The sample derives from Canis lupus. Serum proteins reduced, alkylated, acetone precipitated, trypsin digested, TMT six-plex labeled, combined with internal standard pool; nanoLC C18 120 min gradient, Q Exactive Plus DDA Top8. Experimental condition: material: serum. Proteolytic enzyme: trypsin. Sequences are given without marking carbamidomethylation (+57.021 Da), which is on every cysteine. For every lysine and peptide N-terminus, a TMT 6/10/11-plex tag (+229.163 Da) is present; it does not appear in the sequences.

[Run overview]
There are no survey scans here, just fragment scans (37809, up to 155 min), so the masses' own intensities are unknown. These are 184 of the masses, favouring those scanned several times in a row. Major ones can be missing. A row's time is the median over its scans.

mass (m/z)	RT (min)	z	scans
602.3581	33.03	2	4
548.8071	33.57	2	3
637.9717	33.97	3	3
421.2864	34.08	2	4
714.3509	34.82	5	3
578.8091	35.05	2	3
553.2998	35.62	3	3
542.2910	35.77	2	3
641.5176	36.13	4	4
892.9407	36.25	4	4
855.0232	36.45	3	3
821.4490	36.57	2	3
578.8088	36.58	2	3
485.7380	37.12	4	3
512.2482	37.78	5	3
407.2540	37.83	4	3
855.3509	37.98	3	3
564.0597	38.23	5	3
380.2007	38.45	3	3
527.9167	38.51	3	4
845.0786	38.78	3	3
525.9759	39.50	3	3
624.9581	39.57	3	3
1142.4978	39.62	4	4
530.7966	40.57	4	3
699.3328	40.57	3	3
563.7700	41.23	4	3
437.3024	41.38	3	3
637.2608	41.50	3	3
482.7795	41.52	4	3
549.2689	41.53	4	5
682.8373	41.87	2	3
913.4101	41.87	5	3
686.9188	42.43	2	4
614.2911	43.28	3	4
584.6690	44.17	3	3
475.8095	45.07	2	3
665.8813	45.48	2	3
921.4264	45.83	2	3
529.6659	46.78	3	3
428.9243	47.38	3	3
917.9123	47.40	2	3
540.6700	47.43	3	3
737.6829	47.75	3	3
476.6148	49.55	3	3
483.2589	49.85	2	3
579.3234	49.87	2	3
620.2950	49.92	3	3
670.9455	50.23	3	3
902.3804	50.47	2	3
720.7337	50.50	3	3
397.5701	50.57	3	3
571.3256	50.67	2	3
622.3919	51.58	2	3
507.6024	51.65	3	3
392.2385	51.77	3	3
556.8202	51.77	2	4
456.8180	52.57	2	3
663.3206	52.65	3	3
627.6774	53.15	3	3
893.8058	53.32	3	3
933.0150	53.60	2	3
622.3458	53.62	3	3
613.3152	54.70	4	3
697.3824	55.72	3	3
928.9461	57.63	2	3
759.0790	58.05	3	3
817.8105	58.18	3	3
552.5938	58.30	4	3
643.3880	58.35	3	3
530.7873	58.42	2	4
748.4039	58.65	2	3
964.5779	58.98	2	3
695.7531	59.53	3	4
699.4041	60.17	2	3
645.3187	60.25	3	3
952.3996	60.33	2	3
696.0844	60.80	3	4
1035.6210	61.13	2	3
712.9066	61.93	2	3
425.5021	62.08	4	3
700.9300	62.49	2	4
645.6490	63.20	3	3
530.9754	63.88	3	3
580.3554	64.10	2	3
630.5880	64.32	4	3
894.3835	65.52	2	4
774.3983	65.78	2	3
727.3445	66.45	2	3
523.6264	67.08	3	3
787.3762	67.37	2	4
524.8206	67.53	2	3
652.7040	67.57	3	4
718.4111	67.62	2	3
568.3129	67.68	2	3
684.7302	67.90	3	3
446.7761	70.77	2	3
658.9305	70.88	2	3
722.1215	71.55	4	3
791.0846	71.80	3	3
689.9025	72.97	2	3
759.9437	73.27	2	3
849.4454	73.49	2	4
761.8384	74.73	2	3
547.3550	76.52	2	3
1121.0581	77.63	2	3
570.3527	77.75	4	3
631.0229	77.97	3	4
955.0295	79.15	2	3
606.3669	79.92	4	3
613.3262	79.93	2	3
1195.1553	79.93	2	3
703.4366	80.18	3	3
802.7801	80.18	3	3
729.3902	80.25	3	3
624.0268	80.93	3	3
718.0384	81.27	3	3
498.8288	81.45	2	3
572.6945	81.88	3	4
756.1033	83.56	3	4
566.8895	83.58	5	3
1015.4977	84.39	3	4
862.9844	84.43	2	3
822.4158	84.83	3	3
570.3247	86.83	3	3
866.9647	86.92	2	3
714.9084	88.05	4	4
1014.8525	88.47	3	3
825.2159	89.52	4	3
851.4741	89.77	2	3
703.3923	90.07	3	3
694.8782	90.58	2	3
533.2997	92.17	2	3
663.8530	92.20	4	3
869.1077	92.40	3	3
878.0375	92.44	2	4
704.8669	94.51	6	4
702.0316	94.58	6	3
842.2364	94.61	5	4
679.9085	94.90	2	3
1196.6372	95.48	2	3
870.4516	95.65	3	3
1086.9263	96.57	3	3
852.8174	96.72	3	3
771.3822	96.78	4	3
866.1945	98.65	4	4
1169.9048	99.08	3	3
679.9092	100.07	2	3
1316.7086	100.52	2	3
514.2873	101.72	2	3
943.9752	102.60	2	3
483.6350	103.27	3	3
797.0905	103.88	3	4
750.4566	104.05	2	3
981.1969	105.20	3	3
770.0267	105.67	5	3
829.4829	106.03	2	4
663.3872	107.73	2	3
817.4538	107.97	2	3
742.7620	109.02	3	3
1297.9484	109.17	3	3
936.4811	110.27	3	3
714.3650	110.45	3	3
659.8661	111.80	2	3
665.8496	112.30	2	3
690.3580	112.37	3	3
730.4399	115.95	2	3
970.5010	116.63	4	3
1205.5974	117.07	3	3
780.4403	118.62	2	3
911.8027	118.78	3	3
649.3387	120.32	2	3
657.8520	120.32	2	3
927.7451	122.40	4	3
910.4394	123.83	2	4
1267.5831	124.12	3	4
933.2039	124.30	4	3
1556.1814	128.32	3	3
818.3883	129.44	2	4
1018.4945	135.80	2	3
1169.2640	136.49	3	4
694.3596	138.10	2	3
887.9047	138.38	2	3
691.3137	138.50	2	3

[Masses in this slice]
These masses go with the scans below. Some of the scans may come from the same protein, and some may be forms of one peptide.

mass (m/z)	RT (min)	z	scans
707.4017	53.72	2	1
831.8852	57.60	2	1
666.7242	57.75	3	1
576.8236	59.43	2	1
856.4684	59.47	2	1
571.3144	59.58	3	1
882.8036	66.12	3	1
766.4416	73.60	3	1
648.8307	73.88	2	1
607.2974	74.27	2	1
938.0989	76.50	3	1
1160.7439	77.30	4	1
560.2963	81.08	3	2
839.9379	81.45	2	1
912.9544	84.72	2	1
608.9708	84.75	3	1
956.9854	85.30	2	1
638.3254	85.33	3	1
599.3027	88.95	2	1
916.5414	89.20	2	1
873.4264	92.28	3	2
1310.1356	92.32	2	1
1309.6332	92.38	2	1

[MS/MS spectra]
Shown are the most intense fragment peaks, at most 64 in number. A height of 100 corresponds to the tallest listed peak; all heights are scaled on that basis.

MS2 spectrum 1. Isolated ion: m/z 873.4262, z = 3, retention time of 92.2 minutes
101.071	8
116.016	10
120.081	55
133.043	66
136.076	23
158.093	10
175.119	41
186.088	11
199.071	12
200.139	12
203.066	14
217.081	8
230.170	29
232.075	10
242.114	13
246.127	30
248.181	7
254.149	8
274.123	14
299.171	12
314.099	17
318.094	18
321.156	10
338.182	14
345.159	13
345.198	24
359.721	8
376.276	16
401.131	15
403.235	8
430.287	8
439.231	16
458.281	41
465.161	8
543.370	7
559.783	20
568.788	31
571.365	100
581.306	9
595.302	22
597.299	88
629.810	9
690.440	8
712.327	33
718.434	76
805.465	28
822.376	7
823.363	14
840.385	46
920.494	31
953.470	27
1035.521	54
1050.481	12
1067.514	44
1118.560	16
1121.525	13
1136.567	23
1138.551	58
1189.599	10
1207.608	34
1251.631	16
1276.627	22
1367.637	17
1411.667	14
Assigned peaks: {"immonium Q": 101.071, "immonium F": 120.081, "immonium C(cam)": 133.043, "immonium Y": 136.076, "y1-NH3": 158.093, "y1": 175.119, "int(AN)": 186.088, "int(DT-H2O)": 199.071, "int(SD)": 203.066, "int(DT)": 217.081, "tag ion": 230.170, "int(AC)": 232.075, "int(CL-CO)": 246.127, "int(CL)": 274.123, "int(LAN)": 299.171, "int(SDD)": 318.094, "y2-NH3": 321.156, "y2": 338.182, "int(ACL)": 345.159, "b1": 345.198, "a2": 430.287, "y3": 439.231, "b2": 458.281, "int(FSDD)": 465.161, "a3": 543.370, "b3": 571.365, "y5": 597.299, "a4": 690.440, "y6": 712.327, "b4": 718.434, "b5": 805.465, "y7-H2O": 822.376, "y7-NH3": 823.363, "y7": 840.385, "b6": 920.494, "y8": 953.470, "b7": 1035.521, "y9-NH3": 1050.481, "y9": 1067.514, "b8-H2O": 1118.560, "y10-NH3": 1121.525, "b8": 1136.567, "y10": 1138.551, "b9-H2O": 1189.599, "b9": 1207.608, "y11": 1251.631, "b10": 1367.637, "y12": 1411.667}
Proposed peptide: DLLFSDDTACLANLQDGTTYR (0.99)
From: Transferrin-like domain-containing protein (INHCA, A0A8C0TJG6)

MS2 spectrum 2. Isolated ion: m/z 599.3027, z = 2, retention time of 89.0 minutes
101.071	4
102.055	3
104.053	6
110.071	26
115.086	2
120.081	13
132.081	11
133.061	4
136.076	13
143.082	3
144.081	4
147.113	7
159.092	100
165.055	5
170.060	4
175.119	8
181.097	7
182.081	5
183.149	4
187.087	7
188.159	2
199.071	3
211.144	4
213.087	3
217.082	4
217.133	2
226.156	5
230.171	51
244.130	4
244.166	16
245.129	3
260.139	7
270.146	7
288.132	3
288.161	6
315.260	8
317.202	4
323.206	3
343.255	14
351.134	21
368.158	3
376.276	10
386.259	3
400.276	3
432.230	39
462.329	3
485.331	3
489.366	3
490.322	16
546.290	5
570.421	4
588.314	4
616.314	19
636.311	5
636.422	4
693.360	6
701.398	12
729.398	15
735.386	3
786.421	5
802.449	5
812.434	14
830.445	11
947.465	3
Assigned peaks: {"immonium Y": 136.076, "immonium W": 159.092, "y1": 182.081, "tag ion": 230.171, "b1": 317.202, "y2": 368.158, "b2": 432.230, "b4": 616.314, "a5": 701.398, "b5": 729.398, "a6": 802.449, "b6-H2O": 812.434, "b6": 830.445}
Proposed peptide: SDPSLTWY (0.99)
From: Transferrin-like domain-containing protein (INHCA, A0A8C0TJG6)

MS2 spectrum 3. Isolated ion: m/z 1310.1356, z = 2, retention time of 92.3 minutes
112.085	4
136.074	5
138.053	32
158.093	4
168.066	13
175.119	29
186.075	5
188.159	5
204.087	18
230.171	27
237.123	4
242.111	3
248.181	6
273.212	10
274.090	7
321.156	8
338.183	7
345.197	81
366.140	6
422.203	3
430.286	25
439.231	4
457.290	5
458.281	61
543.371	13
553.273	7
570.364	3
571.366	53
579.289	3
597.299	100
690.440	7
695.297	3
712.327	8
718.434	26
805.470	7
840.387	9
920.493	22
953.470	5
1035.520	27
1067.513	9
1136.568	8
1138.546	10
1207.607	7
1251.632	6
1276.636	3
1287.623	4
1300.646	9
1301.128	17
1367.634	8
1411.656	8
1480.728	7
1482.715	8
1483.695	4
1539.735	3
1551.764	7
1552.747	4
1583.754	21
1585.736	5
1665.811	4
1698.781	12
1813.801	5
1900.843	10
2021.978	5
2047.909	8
Assigned peaks: {"immonium Y": 136.074, "y1-NH3": 158.093, "y1": 175.119, "tag ion": 230.171, "y2-NH3": 321.156, "y2": 338.183, "b1": 345.197, "y3-NH3": 422.203, "a2": 430.286, "y3": 439.231, "b2": 458.281, "a3": 543.371, "b3": 571.366, "y5-H2O": 579.289, "y5": 597.299, "a4": 690.440, "y6-NH3": 695.297, "y6": 712.327, "b4": 718.434, "b5": 805.470, "y7": 840.387, "b6": 920.493, "y8": 953.470, "b7": 1035.520, "y9": 1067.513, "b8": 1136.568, "y10": 1138.546, "b9": 1207.607, "y11": 1251.632, "p-NH3(2+)": 1301.128, "b10": 1367.634, "y12": 1411.656, "b11": 1480.728, "y13": 1482.715, "b12": 1551.764, "y14": 1583.754, "b13": 1665.811, "y15": 1698.781, "y16": 1813.801, "y17": 1900.843, "b16": 2021.978, "y18": 2047.909}
Proposed peptide: DLLFSDDTACLANLQDGTTYR at M+1 (0.99)
From: Transferrin-like domain-containing protein (INHCA, A0A8C0TJG6)

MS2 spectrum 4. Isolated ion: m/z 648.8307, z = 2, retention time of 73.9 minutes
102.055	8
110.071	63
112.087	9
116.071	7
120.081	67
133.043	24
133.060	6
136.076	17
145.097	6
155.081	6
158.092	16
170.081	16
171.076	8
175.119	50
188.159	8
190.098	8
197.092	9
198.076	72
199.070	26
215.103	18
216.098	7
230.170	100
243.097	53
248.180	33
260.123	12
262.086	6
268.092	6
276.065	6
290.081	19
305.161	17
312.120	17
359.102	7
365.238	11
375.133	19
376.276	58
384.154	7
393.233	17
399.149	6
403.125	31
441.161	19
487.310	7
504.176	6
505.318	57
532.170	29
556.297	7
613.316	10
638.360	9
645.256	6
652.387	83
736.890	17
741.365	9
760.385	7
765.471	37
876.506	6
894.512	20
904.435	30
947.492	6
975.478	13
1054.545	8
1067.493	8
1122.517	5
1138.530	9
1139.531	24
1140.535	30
Assigned peaks: {"immonium R-NH3": 112.087, "immonium F": 120.081, "immonium Y": 136.076, "y1-NH3": 158.092, "y1": 175.119, "int(SGA)": 216.098, "tag ion": 230.170, "y2-NH3": 305.161, "a1": 365.238, "b1": 393.233, "b2": 556.297, "b3": 613.316, "y7": 741.365, "b4": 760.385, "b6": 904.435, "b7": 975.478}
Proposed peptide: YYGFSGAFR (0.99)
From: Transferrin-like domain-containing protein (INHCA, A0A8C0TJG6)

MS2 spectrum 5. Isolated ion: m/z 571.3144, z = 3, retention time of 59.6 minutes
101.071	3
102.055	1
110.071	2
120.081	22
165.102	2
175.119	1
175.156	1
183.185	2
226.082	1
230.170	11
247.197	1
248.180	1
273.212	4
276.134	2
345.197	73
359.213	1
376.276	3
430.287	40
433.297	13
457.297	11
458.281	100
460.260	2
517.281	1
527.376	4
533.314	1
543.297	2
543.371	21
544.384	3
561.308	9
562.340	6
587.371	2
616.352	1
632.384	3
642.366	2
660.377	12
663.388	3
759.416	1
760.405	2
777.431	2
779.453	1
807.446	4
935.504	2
Assigned peaks: {"immonium Q": 101.071, "immonium E": 102.055, "immonium F": 120.081, "tag ion": 230.170, "b1": 359.213, "y1": 376.276, "y2": 433.297, "b2": 460.260, "a3": 533.314, "b3-H2O": 543.297, "b3": 561.308, "y3": 562.340, "a4": 632.384, "b4-H2O": 642.366, "b4": 660.377, "y4": 663.388, "y5-H2O": 759.416, "y5-NH3": 760.405, "y5": 777.431, "a5": 779.453, "b5": 807.446, "b6": 935.504}
Proposed peptide: ETTVFQNTEGK (0.99)
From: Transferrin-like domain-containing protein (INHCA, A0A8C0TJG6)

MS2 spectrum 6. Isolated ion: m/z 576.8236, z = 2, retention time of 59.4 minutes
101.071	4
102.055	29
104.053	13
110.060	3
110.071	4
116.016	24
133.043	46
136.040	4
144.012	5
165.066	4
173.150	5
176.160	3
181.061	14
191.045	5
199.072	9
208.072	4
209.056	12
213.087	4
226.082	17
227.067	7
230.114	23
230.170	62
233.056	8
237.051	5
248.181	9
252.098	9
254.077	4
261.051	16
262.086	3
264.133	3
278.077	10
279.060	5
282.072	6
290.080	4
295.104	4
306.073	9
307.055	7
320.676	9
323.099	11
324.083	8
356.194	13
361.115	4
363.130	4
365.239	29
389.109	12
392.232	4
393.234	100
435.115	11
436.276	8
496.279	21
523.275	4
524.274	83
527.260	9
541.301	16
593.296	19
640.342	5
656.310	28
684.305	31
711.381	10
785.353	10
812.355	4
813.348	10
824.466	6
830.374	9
Assigned peaks: {"immonium H": 110.071, "immonium C(cam)": 133.043, "y2-NH3": 213.087, "y2": 230.114, "tag ion": 230.170, "b4(2+)": 356.194, "y5-NH3": 496.279, "b2": 527.260, "b3": 640.342, "b4": 711.381, "b5": 824.466}
Proposed peptide: CHLAIVPN (0.50)
From: Transferrin-like domain-containing protein (INHCA, A0A8C0TJG6), if the peptide is right

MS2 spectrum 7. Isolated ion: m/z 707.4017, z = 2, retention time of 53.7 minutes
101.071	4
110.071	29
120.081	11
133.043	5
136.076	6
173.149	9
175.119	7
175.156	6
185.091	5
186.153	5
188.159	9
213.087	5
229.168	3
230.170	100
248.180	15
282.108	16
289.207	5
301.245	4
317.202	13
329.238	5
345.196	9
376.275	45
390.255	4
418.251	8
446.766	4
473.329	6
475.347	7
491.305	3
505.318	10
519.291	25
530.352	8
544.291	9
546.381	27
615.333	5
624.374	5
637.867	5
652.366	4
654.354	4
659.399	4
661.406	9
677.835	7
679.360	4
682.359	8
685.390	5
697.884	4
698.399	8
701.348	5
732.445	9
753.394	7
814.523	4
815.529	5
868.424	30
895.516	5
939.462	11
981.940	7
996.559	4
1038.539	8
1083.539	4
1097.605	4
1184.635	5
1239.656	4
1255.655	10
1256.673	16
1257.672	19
Assigned peaks: {"immonium Y": 136.076, "tag ion": 230.170, "a1": 289.207, "b1": 317.202, "y1": 376.275, "a2": 390.255, "b2": 418.251, "y2": 475.347, "y3": 546.381, "p-H2O(2+)": 698.399, "b6": 868.424, "b7": 939.462, "y7": 996.559, "b8": 1038.539, "y8": 1097.605}
Proposed peptide: STSYAEAVK (0.98)
From: Ig-like domain-containing protein (A0A8C0S7V2)

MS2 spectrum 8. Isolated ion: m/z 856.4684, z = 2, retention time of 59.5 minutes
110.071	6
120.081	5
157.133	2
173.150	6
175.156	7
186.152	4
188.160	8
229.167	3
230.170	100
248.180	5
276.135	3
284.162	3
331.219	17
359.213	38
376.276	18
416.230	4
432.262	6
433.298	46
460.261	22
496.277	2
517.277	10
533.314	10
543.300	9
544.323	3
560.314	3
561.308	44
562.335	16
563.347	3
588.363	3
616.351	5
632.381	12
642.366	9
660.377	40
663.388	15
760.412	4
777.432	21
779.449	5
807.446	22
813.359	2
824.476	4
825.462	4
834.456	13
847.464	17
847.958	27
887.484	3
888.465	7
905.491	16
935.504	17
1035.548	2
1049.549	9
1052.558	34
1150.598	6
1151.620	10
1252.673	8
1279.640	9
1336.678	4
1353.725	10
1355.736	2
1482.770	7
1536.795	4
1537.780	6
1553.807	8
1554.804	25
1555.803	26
Same neutral mass as scan 5, in a different charge state and at about the same time. The peaks in common include scan 5's b4, b5, b6, y1, y2, y3, y4 and y5.
Assigned peaks: {"immonium F": 120.081, "tag ion": 230.170, "int(FQ)": 276.135, "a1": 331.219, "b1": 359.213, "y1": 376.276, "a2": 432.262, "y2": 433.298, "b2": 460.261, "a3": 533.314, "b3-H2O": 543.300, "b3": 561.308, "y3": 562.335, "a4": 632.381, "b4-H2O": 642.366, "b4": 660.377, "y4": 663.388, "y5-NH3": 760.412, "y5": 777.432, "a5": 779.449, "b5": 807.446, "p-H2O(2+)": 847.464, "p-NH3(2+)": 847.958, "y6-H2O": 887.484, "y6-NH3": 888.465, "y6": 905.491, "b6": 935.504, "b7": 1049.549, "y7": 1052.558, "b8": 1150.598, "y8": 1151.620, "y9": 1252.673, "b9": 1279.640, "y10": 1353.725}
Proposed peptide: ETTVFQNTEGK (0.99)
From: Transferrin-like domain-containing protein (INHCA, A0A8C0TJG6)

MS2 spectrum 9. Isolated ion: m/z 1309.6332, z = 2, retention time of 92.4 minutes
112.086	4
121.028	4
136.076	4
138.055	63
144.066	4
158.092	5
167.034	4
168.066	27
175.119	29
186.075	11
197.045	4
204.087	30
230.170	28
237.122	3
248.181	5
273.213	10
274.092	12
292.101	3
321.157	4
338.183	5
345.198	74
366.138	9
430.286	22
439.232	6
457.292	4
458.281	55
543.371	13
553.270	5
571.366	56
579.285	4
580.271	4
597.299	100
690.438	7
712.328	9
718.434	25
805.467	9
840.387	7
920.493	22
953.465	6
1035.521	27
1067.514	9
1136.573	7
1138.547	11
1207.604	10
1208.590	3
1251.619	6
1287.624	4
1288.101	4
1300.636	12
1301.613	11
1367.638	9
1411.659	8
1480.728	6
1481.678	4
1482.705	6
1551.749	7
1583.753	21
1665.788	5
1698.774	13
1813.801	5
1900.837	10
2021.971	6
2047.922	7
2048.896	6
The same neutral mass as scan 1, in a different charge state and at about the same time. Recurring here: that scan's y3, y5, y6, y7, y8, y9, y10 and y12.
Assigned peaks: {"immonium R-NH3": 112.086, "immonium Y": 136.076, "y1-NH3": 158.092, "y1": 175.119, "tag ion": 230.170, "y2-NH3": 321.157, "y2": 338.183, "b1": 345.198, "a2": 430.286, "y3": 439.232, "b2": 458.281, "a3": 543.371, "b3": 571.366, "y5-H2O": 579.285, "y5-NH3": 580.271, "y5": 597.299, "a4": 690.438, "y6": 712.328, "b4": 718.434, "b5": 805.467, "y7": 840.387, "b6": 920.493, "y8": 953.465, "b7": 1035.521, "y9": 1067.514, "b8": 1136.573, "y10": 1138.547, "b9": 1207.604, "p-H2O(2+)": 1300.636, "b10": 1367.638, "y12": 1411.659, "b11": 1480.728, "y13": 1482.705, "b12": 1551.749, "y14": 1583.753, "b13": 1665.788, "y15": 1698.774, "y16": 1813.801, "y17": 1900.837, "b16": 2021.971, "y18": 2047.922}
Proposed peptide: DLLFSDDTACLANLQDGTTYR (0.99)
From: Transferrin-like domain-containing protein (INHCA, A0A8C0TJG6)

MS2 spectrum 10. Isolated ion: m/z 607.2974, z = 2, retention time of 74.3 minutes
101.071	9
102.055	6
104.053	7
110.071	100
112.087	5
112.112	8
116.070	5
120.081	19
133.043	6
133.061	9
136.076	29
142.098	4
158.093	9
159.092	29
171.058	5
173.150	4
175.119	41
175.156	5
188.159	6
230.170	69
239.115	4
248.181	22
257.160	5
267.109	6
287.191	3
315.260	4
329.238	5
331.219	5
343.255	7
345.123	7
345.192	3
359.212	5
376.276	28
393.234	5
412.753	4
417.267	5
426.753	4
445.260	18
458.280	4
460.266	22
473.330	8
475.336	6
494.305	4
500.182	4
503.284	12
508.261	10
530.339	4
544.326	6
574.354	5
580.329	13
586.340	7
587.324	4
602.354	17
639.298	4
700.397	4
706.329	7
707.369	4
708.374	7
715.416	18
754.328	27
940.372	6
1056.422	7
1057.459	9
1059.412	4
Assigned peaks: {"immonium M": 104.053, "immonium R-NH3": 112.087, "immonium Y": 136.076, "y1-NH3": 158.093, "immonium W": 159.092, "y1": 175.119, "tag ion": 230.170, "y2-NH3": 257.160, "b1": 393.234, "y3": 460.266, "b2": 508.261, "b3": 639.298, "y5": 706.329, "b4": 754.328}
Proposed peptide: YDMDWVR (0.90)
From: Ig-like domain-containing protein (A0A8C0RXR5)

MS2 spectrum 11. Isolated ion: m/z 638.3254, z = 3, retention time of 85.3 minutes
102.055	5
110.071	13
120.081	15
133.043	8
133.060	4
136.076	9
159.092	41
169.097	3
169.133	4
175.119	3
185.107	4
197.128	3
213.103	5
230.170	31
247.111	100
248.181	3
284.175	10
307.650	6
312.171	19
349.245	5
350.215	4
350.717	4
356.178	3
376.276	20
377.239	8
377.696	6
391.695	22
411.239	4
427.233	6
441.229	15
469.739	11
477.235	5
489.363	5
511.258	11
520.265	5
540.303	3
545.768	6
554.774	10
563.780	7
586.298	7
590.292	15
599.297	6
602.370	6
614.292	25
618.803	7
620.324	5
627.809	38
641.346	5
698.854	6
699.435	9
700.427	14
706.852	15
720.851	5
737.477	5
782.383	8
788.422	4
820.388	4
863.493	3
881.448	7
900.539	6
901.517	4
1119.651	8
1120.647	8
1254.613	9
Assigned peaks: {"immonium H": 110.071, "immonium C(cam)": 133.043, "immonium W": 159.092, "int(PA)": 169.097, "tag ion": 230.170, "y2": 247.111, "b3(2+)": 307.650, "b4(2+)": 356.178, "b5(2+)": 391.695, "b6(2+)": 441.229, "b7(2+)": 469.739, "b2": 477.235, "b8-H2O(2+)": 511.258, "b8(2+)": 520.265, "b9-H2O(2+)": 554.774, "b9(2+)": 563.780, "a3": 586.298, "b10-H2O(2+)": 590.292, "b10(2+)": 599.297, "b3": 614.292, "b11-H2O(2+)": 618.803, "b11(2+)": 627.809, "b12(2+)": 720.851, "b5": 782.383, "b6": 881.448, "b11": 1254.613}
Proposed peptide: SCHPAVGTSAGWIIPM (0.99)
From: Transferrin-like domain-containing protein (INHCA, A0A8C0TJG6)

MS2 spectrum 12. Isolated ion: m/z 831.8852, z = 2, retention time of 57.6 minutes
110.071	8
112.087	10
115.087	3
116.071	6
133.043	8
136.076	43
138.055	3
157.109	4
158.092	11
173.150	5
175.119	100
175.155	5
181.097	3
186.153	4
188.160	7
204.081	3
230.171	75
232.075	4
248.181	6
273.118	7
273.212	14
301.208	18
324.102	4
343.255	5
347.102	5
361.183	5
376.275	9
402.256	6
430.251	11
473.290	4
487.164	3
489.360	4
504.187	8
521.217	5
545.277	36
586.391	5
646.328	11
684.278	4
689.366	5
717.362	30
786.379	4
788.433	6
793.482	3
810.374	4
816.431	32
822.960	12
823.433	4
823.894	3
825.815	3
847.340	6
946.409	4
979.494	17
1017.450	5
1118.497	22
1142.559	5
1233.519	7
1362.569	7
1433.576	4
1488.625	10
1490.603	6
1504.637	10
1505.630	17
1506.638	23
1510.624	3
Assigned peaks: {"immonium R-NH3": 112.087, "immonium C(cam)": 133.043, "immonium Y": 136.076, "int(CA-CO)": 204.081, "tag ion": 230.171, "int(CA)": 232.075, "y2-NH3": 273.118, "a1": 273.212, "b1": 301.208, "int(YC)": 324.102, "y3": 361.183, "a2": 402.256, "b2": 430.251, "int(YYC)": 487.164, "y4-NH3": 504.187, "y4": 521.217, "b3": 545.277, "b4": 646.328, "y5": 684.278, "a5": 689.366, "b5": 717.362, "a6": 788.433, "b6": 816.431, "y6": 847.340, "y7": 946.409, "b7": 979.494, "y8": 1017.450, "y9": 1118.497, "b8": 1142.559, "y10": 1233.519, "y11": 1362.569}
Proposed peptide: AEDTAVYYCARD (0.99)
From: Ig-like domain-containing protein (A0A8C0RXR5)

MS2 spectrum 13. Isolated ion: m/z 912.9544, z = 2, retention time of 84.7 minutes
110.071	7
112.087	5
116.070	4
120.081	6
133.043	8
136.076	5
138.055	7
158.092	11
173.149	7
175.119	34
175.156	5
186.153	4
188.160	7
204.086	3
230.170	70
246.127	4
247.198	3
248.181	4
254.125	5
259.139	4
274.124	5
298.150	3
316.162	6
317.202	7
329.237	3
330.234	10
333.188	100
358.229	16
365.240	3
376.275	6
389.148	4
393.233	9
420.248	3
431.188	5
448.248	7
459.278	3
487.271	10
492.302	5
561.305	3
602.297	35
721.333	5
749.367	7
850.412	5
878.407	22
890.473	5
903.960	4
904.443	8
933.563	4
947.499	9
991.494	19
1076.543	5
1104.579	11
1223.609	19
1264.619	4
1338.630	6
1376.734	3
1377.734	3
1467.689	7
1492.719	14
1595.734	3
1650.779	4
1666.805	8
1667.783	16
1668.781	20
Assigned peaks: {"immonium R-NH3": 112.087, "immonium F": 120.081, "immonium C(cam)": 133.043, "y1-NH3": 158.092, "y1": 175.119, "tag ion": 230.170, "int(LC-CO)": 246.127, "y2-NH3": 259.139, "int(LC)": 274.124, "y3-NH3": 316.162, "a1": 330.234, "y3": 333.188, "b1": 358.229, "int(CLD)": 389.148, "y4-NH3": 431.188, "a2": 459.278, "b2": 487.271, "y5": 561.305, "b3": 602.297, "y6": 721.333, "b4": 749.367, "a5": 850.412, "b5": 878.407, "p-NH3(2+)": 904.443, "y8": 947.499, "b6": 991.494, "y9": 1076.543, "b7": 1104.579, "y10": 1223.609, "b8": 1264.619, "y11": 1338.630, "y12": 1467.689, "b10": 1492.719, "b12": 1650.779}
Proposed peptide: QEDFELLCLDGTR (0.99)
From: Transferrin-like domain-containing protein (INHCA, A0A8C0TJG6)

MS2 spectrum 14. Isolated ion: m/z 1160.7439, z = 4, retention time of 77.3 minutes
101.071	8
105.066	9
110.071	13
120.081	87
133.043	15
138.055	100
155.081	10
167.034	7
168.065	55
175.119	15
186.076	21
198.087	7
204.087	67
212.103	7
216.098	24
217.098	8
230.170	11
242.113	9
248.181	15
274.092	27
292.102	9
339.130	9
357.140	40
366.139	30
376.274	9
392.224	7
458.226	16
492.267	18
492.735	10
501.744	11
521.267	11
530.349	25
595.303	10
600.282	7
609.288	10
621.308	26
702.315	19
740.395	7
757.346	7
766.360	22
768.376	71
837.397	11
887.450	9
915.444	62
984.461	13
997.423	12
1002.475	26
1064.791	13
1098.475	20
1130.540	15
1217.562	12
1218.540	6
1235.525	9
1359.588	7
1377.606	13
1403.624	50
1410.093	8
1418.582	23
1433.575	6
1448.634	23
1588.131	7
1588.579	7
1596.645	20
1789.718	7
Assigned peaks: {"immonium Q": 101.071, "immonium H": 110.071, "immonium F": 120.081, "immonium C(cam)": 133.043, "int(PG)": 155.081, "y1": 175.119, "int(SQ-H2O)": 198.087, "int(PN)": 212.103, "int(SQ)": 216.098, "tag ion": 230.170, "int(PGS)": 242.113, "int(PGSD)": 357.140, "b2": 492.267, "b3": 621.308, "y12(2+)": 702.315, "y6": 766.360, "b4": 768.376, "y7": 837.397, "a5": 887.450, "b5": 915.444, "b6-H2O": 984.461, "y8": 997.423, "b6": 1002.475, "y30(3+)": 1064.791, "y9": 1098.475, "b7": 1130.540, "b8": 1217.562, "y10": 1235.525, "b9-H2O": 1359.588, "b9": 1377.606, "y12": 1403.624, "y26-NH3(2+)": 1410.093, "b10": 1448.634, "y17-NH3": 1789.718}
Proposed peptide: FDEFFSQSCAPGSDPNSNLCALCSGGSDPAHTCAPNNHER (0.90)
From: Transferrin-like domain-containing protein (INHCA, A0A8C0TJG6)

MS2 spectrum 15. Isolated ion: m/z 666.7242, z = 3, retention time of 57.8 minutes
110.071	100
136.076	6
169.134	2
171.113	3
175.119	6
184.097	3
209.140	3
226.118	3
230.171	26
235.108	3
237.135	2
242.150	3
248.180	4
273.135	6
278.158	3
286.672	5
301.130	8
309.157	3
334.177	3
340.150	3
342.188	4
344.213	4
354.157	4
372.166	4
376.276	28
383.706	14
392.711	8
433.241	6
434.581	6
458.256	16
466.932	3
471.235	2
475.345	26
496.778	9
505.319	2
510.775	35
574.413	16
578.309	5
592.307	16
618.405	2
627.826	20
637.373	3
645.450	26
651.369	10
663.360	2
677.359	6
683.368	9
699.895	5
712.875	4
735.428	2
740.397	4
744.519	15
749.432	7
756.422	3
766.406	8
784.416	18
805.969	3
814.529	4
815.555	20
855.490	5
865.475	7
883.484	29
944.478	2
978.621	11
Assigned peaks: {"immonium H": 110.071, "immonium Y": 136.076, "int(AV)": 171.113, "int(VH-CO)": 209.140, "int(PQ)": 226.118, "tag ion": 230.171, "int(YA)": 235.108, "int(VH)": 237.135, "int(AVA)": 242.150, "int(HY-CO)": 273.135, "int(HY)": 301.130, "int(YAV)": 334.177, "b1": 344.213, "int(HYA)": 372.166, "y1": 376.276, "b2": 458.256, "int(VHYA)": 471.235, "y2": 475.345, "b7(2+)": 510.775, "y3": 574.413, "b8(2+)": 592.307, "b9(2+)": 627.826, "y4": 645.450, "b10(2+)": 677.359, "b4": 683.368, "b11(2+)": 712.875, "y5": 744.519, "a5": 756.422, "b5-H2O": 766.406, "b5": 784.416, "y6": 815.555, "a6": 855.490, "b6-H2O": 865.475, "b6": 883.484, "y7": 978.621}
Proposed peptide: NNPQTVHYAVAVVK (0.99)
From: Transferrin-like domain-containing protein (INHCA, A0A8C0TJG6)

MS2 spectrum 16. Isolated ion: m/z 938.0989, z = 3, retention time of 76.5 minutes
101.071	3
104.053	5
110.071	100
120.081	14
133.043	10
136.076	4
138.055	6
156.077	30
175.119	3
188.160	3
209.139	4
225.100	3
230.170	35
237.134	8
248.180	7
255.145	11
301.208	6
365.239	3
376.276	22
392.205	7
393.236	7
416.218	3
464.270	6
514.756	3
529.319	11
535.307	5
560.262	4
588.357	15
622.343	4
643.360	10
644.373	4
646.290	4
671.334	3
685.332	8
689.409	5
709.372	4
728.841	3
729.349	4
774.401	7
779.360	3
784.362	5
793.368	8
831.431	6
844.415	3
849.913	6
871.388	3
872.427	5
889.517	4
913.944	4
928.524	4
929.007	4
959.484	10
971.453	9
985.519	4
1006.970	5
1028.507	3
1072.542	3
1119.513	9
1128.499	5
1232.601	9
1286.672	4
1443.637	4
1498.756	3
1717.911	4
Assigned peaks: {"immonium Q": 101.071, "immonium M": 104.053, "immonium H": 110.071, "immonium F": 120.081, "immonium C(cam)": 133.043, "y1": 156.077, "int(HS)": 225.100, "tag ion": 230.170, "y2-H2O": 237.134, "y2": 255.145, "b1": 301.208, "y3": 392.205, "b3": 529.319, "b4": 643.360, "b10(2+)": 685.332, "b11(2+)": 728.841, "b11(2+) 13C": 729.349, "b5": 774.401, "b12-H2O(2+)": 784.362, "b12(2+)": 793.368, "b6": 831.431, "b13(2+)": 849.913, "y7": 871.388, "b14(2+)": 913.944, "b7": 959.484, "b15(2+)": 971.453, "b16(2+)": 1006.970, "b8": 1119.513, "b18-H2O(2+)": 1128.499, "b9": 1232.601, "y12": 1443.637}
Proposed peptide: ALDNMGQCLHSELQDACTFHVH (0.99)
From: Transferrin-like domain-containing protein (INHCA, A0A8C0TJG6)
Likely interfering peptide: YAASSYLSLTPDK, charge 2, m/z 937.52; its peaks: y1 376.276, b2 464.270, b3 535.307, y3 588.357, b4 622.343, y4 689.409, b5 709.372, y6 889.517, b7 985.519, b12 1498.756

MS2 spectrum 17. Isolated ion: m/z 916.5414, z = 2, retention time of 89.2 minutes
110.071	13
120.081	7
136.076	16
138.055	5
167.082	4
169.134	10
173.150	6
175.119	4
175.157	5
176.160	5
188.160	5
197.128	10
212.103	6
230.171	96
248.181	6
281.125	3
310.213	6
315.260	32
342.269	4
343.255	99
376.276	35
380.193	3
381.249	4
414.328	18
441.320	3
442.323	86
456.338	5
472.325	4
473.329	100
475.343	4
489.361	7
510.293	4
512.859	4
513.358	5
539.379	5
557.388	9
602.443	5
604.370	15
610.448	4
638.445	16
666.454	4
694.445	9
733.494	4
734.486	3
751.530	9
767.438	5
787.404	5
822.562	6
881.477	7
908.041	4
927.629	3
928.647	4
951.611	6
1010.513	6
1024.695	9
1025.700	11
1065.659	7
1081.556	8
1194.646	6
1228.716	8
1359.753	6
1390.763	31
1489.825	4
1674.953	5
Assigned peaks: {"immonium Y": 136.076, "int(VP-CO)": 169.134, "int(VP)": 197.128, "tag ion": 230.171, "int(PVL)": 310.213, "a1": 315.260, "b1": 343.255, "y1": 376.276, "int(PVLA)": 381.249, "a2": 414.328, "b2": 442.323, "y2": 473.329, "int(PVLAE)": 510.293, "b3": 539.379, "y3": 604.370, "a4": 610.448, "b4": 638.445, "b5": 751.530, "y4": 767.438, "b6": 822.562, "y5": 881.477, "b7": 951.611, "y6": 1010.513, "b8": 1065.659, "y7": 1081.556, "y8": 1194.646, "b9": 1228.716, "b10": 1359.753, "y10": 1390.763, "y11": 1489.825}
Proposed peptide: LVPVLAENYMPK (0.99)
From: Transferrin-like domain-containing protein (INHCA, A0A8C0TJG6)

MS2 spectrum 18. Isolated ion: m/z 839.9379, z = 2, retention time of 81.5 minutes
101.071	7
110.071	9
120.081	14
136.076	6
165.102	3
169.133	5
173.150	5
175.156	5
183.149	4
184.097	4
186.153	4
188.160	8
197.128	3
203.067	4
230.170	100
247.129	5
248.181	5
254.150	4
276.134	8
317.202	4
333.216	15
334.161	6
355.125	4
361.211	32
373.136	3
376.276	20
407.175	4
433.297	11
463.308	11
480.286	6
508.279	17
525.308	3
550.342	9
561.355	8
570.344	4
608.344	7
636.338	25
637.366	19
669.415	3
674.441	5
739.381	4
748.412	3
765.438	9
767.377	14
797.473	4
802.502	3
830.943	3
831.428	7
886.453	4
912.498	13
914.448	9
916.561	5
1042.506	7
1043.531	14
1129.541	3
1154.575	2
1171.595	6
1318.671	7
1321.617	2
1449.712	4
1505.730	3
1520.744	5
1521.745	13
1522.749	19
Assigned peaks: {"immonium Q": 101.071, "immonium F": 120.081, "tag ion": 230.170, "int(FQ)": 276.134, "a1": 333.216, "b1": 361.211, "y1": 376.276, "int(FQM)": 407.175, "y2": 463.308, "a2": 480.286, "b2": 508.279, "y3": 550.342, "a3": 608.344, "b3": 636.338, "y4": 637.366, "a4": 739.381, "y5-NH3": 748.412, "y5": 765.438, "b4": 767.377, "p-H2O(2+)": 830.943, "p-NH3(2+)": 831.428, "a5": 886.453, "y6": 912.498, "b5": 914.448, "b6": 1042.506, "y7": 1043.531, "b7": 1129.541, "y8-NH3": 1154.575, "y8": 1171.595, "y9": 1318.671}
Proposed peptide: MFQMFQSSSK (0.99)
From: Transferrin-like domain-containing protein (INHCA, A0A8C0TJG6)

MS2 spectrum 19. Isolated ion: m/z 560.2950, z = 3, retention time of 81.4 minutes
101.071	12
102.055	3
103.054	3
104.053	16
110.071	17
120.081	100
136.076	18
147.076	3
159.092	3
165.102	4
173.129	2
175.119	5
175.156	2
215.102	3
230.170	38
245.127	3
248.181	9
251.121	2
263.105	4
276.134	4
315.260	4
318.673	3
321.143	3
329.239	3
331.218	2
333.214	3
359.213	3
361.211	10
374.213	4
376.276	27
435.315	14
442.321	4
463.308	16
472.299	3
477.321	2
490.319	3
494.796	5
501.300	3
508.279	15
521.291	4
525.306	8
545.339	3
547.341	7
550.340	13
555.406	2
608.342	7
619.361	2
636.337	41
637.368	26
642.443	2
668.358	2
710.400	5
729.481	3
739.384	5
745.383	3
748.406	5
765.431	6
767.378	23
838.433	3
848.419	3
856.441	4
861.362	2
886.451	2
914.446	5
Same neutral mass as scan 18, at another charge and at about the same time. Recurring here: that scan's b3, b4, b5, y1, y2, y3, y4 and y5.
Assigned peaks: {"immonium Q": 101.071, "immonium M": 104.053, "immonium F": 120.081, "tag ion": 230.170, "int(FQ)": 276.134, "a1": 333.214, "b1": 361.211, "y5-H2O(2+)": 374.213, "y1": 376.276, "y2": 463.308, "b2": 508.279, "y3": 550.340, "a3": 608.342, "y4-H2O": 619.361, "b3": 636.337, "y4": 637.368, "a4": 739.384, "y5-NH3": 748.406, "y5": 765.431, "b4": 767.378, "a5": 886.451, "b5": 914.446}
Proposed peptide: MFQMFQSSSK (0.99)
From: Transferrin-like domain-containing protein (INHCA, A0A8C0TJG6)

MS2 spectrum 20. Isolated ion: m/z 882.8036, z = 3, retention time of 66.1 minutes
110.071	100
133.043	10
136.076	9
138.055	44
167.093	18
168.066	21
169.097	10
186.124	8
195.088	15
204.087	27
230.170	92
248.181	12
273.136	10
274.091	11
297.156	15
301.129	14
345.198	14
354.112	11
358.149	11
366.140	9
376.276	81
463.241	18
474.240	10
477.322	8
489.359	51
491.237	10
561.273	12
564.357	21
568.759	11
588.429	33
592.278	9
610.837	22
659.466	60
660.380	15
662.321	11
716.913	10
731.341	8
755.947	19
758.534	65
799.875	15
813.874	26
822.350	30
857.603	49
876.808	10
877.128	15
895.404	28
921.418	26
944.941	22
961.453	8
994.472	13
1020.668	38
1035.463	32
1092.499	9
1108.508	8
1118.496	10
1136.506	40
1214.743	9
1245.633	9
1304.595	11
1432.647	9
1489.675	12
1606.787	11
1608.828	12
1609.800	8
Assigned peaks: {"immonium H": 110.071, "immonium C(cam)": 133.043, "immonium Y": 136.076, "int(GH-CO)": 167.093, "int(PA)": 169.097, "int(GH)": 195.088, "tag ion": 230.170, "int(HY-CO)": 273.136, "int(PAQ)": 297.156, "int(HY)": 301.129, "b1": 345.198, "int(GHY)": 358.149, "y1": 376.276, "b2": 474.240, "y2": 489.359, "int(PAQGH)": 491.237, "b3": 561.273, "y3": 588.429, "y4": 659.466, "b4": 662.321, "y12(2+)": 755.947, "y5": 758.534, "b13(2+)": 813.874, "b5": 822.350, "y6": 857.603, "p-H2O(3+)": 876.808, "p-NH3(3+)": 877.128, "b14(2+)": 895.404, "b6": 921.418, "b15(2+)": 944.941, "b16(2+)": 994.472, "y7": 1020.668, "b7": 1035.463, "a8": 1108.508, "b8-H2O": 1118.496, "b8": 1136.506, "y9": 1214.743, "b10": 1304.595, "b11": 1432.647, "b12": 1489.675}
Proposed peptide: DESTCVNTPAQGHYVVAVIK (0.99)
From: Transferrin-like domain-containing protein (INHCA, A0A8C0TJG6)

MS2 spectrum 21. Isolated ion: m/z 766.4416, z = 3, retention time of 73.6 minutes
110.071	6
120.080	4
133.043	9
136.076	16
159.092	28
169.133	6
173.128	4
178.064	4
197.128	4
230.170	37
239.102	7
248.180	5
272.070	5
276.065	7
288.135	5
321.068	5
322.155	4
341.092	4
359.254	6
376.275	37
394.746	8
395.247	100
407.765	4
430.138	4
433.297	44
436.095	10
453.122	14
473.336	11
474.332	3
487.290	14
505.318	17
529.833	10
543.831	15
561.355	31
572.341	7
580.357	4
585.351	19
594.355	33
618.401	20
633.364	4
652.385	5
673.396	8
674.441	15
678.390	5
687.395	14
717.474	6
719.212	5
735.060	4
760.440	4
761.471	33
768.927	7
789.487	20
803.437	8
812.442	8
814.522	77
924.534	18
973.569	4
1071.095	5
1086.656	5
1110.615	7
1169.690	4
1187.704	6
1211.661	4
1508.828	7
Assigned peaks: {"immonium Y": 136.076, "immonium W": 159.092, "tag ion": 230.170, "int(TW)": 288.135, "y1": 376.275, "b3(2+)": 395.247, "y2": 433.297, "b5(2+)": 487.290, "b6(2+)": 543.831, "y3": 561.355, "b7-H2O(2+)": 585.351, "b7(2+)": 594.355, "y4": 674.441, "b8-H2O(2+)": 678.390, "b8(2+)": 687.395, "p-H2O(3+)": 760.440, "y5": 761.471, "b9(2+)": 768.927, "b3": 789.487, "b10-H2O(2+)": 803.437, "b10(2+)": 812.442, "y6": 924.534, "b5": 973.569, "b6": 1086.656, "y7": 1110.615, "b7-H2O": 1169.690, "b7": 1187.704, "y8": 1211.661, "y11": 1508.828}
Proposed peptide: KSDPSLTWYSLQGK (0.99)
From: Transferrin-like domain-containing protein (INHCA, A0A8C0TJG6)

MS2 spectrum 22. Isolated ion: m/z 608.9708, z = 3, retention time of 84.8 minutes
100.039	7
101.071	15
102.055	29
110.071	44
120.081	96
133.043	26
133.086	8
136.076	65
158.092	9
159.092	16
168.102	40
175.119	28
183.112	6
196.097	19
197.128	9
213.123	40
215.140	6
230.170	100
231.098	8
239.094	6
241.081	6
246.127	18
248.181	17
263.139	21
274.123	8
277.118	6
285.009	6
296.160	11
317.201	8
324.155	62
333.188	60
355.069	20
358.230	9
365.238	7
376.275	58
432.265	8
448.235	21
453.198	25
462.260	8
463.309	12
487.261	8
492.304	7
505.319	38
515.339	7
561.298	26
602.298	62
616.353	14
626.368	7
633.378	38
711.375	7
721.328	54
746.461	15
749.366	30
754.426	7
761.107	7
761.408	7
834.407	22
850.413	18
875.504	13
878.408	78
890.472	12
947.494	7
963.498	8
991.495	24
The same neutral mass as scan 13, at another charge and at about the same time. Shared peaks include scan 13's b4, b5, b6, y1, y3, y5, y6 and y8.
Assigned peaks: {"immonium Q": 101.071, "immonium E": 102.055, "immonium F": 120.081, "immonium C(cam)": 133.043, "y1-NH3": 158.092, "y1": 175.119, "tag ion": 230.170, "y3": 333.188, "b1": 358.230, "y5": 561.298, "b3": 602.298, "y6": 721.328, "b4": 749.366, "y7": 834.407, "a5": 850.413, "b5": 878.408, "y8": 947.494, "a6": 963.498, "b6": 991.495}
Proposed peptide: QEDFELLCLDGTR (0.99)
From: Transferrin-like domain-containing protein (INHCA, A0A8C0TJG6)

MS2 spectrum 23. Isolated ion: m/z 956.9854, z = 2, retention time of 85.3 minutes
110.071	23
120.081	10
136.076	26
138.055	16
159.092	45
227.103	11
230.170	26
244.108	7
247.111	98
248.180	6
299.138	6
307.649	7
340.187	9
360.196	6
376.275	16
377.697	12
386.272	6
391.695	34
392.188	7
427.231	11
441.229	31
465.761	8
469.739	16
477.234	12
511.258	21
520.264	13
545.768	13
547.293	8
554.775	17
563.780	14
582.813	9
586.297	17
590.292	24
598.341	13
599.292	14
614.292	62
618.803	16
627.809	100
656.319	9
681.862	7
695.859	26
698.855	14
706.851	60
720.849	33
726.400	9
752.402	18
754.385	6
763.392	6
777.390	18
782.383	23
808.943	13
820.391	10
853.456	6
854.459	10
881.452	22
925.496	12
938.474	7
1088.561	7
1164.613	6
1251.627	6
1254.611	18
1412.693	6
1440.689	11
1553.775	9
Same neutral mass as scan 11, at another charge and at about the same time. Shared peaks include scan 11's b5, b6, b8(2+), b9(2+), b11, b11(2+), b12(2+) and y2.
Assigned peaks: {"immonium H": 110.071, "immonium W": 159.092, "tag ion": 230.170, "int(GW)": 244.108, "y2": 247.111, "y3": 360.196, "b2": 477.234, "b8-H2O(2+)": 511.258, "b8(2+)": 520.264, "b9-H2O(2+)": 554.775, "b9(2+)": 563.780, "a3": 586.297, "b10-H2O(2+)": 590.292, "b3": 614.292, "b11-H2O(2+)": 618.803, "b11(2+)": 627.809, "b12(2+)": 720.849, "a5": 754.385, "b13(2+)": 777.390, "b5": 782.383, "a6": 853.456, "b6": 881.452, "b7": 938.474, "b11": 1254.611, "a12": 1412.693, "b12": 1440.689, "b13": 1553.775}
Proposed peptide: SCHPAVGTSAGWIIPM (0.99)
From: Transferrin-like domain-containing protein (INHCA, A0A8C0TJG6)

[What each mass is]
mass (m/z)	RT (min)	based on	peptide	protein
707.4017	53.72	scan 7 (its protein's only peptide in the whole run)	STSYAEAVK	Ig-like domain-containing protein (A0A8C0S7V2) (rests on one peptide)
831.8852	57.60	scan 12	AEDTAVYYCARD	Ig-like domain-containing protein (A0A8C0RXR5)
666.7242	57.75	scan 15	NNPQTVHYAVAVVK	INHCA
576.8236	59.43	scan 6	CHLAIVPN (uncertain)	INHCA, if the peptide is right
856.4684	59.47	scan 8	ETTVFQNTEGK	INHCA
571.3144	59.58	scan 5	ETTVFQNTEGK	INHCA
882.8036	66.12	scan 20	DESTCVNTPAQGHYVVAVIK	INHCA
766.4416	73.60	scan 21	KSDPSLTWYSLQGK	INHCA
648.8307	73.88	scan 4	YYGFSGAFR	INHCA
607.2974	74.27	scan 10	YDMDWVR	Ig-like domain-containing protein (A0A8C0RXR5)
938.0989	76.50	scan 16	ALDNMGQCLHSELQDACTFHVH	INHCA
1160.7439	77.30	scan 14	FDEFFSQSCAPGSDPNSNLCALCSGGSDPAHTCAPNNHER	INHCA
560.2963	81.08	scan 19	MFQMFQSSSK	INHCA
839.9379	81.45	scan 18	MFQMFQSSSK	INHCA
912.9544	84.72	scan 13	QEDFELLCLDGTR	INHCA
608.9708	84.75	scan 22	QEDFELLCLDGTR	INHCA
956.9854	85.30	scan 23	SCHPAVGTSAGWIIPM	INHCA
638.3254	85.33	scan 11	SCHPAVGTSAGWIIPM	INHCA
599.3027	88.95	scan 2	SDPSLTWY	INHCA
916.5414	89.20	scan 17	LVPVLAENYMPK	INHCA
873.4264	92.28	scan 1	DLLFSDDTACLANLQDGTTYR	INHCA
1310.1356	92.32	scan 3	DLLFSDDTACLANLQDGTTYR at M+1	INHCA
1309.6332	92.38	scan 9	DLLFSDDTACLANLQDGTTYR	INHCA

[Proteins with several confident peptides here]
- Scans 1, 2, 3, 4, 5, 8, 9, 11, 13, 14, 15, 16, 17, 18, 19, 20, 21, 22 and 23: 13 peptides of Transferrin-like domain-containing protein (INHCA, A0A8C0TJG6). These scans cover residues 109-122, 421-466, 468-483, 495-543, 556-566, 577-589, 638-668 and 678-699 of its 699 residues. Scan 6 may belong here too.
- Scans 10 and 12: 2 peptides of Ig-like domain-containing protein (A0A8C0RXR5). These scans cover residues 32-38 and 88-99 of its 102 residues.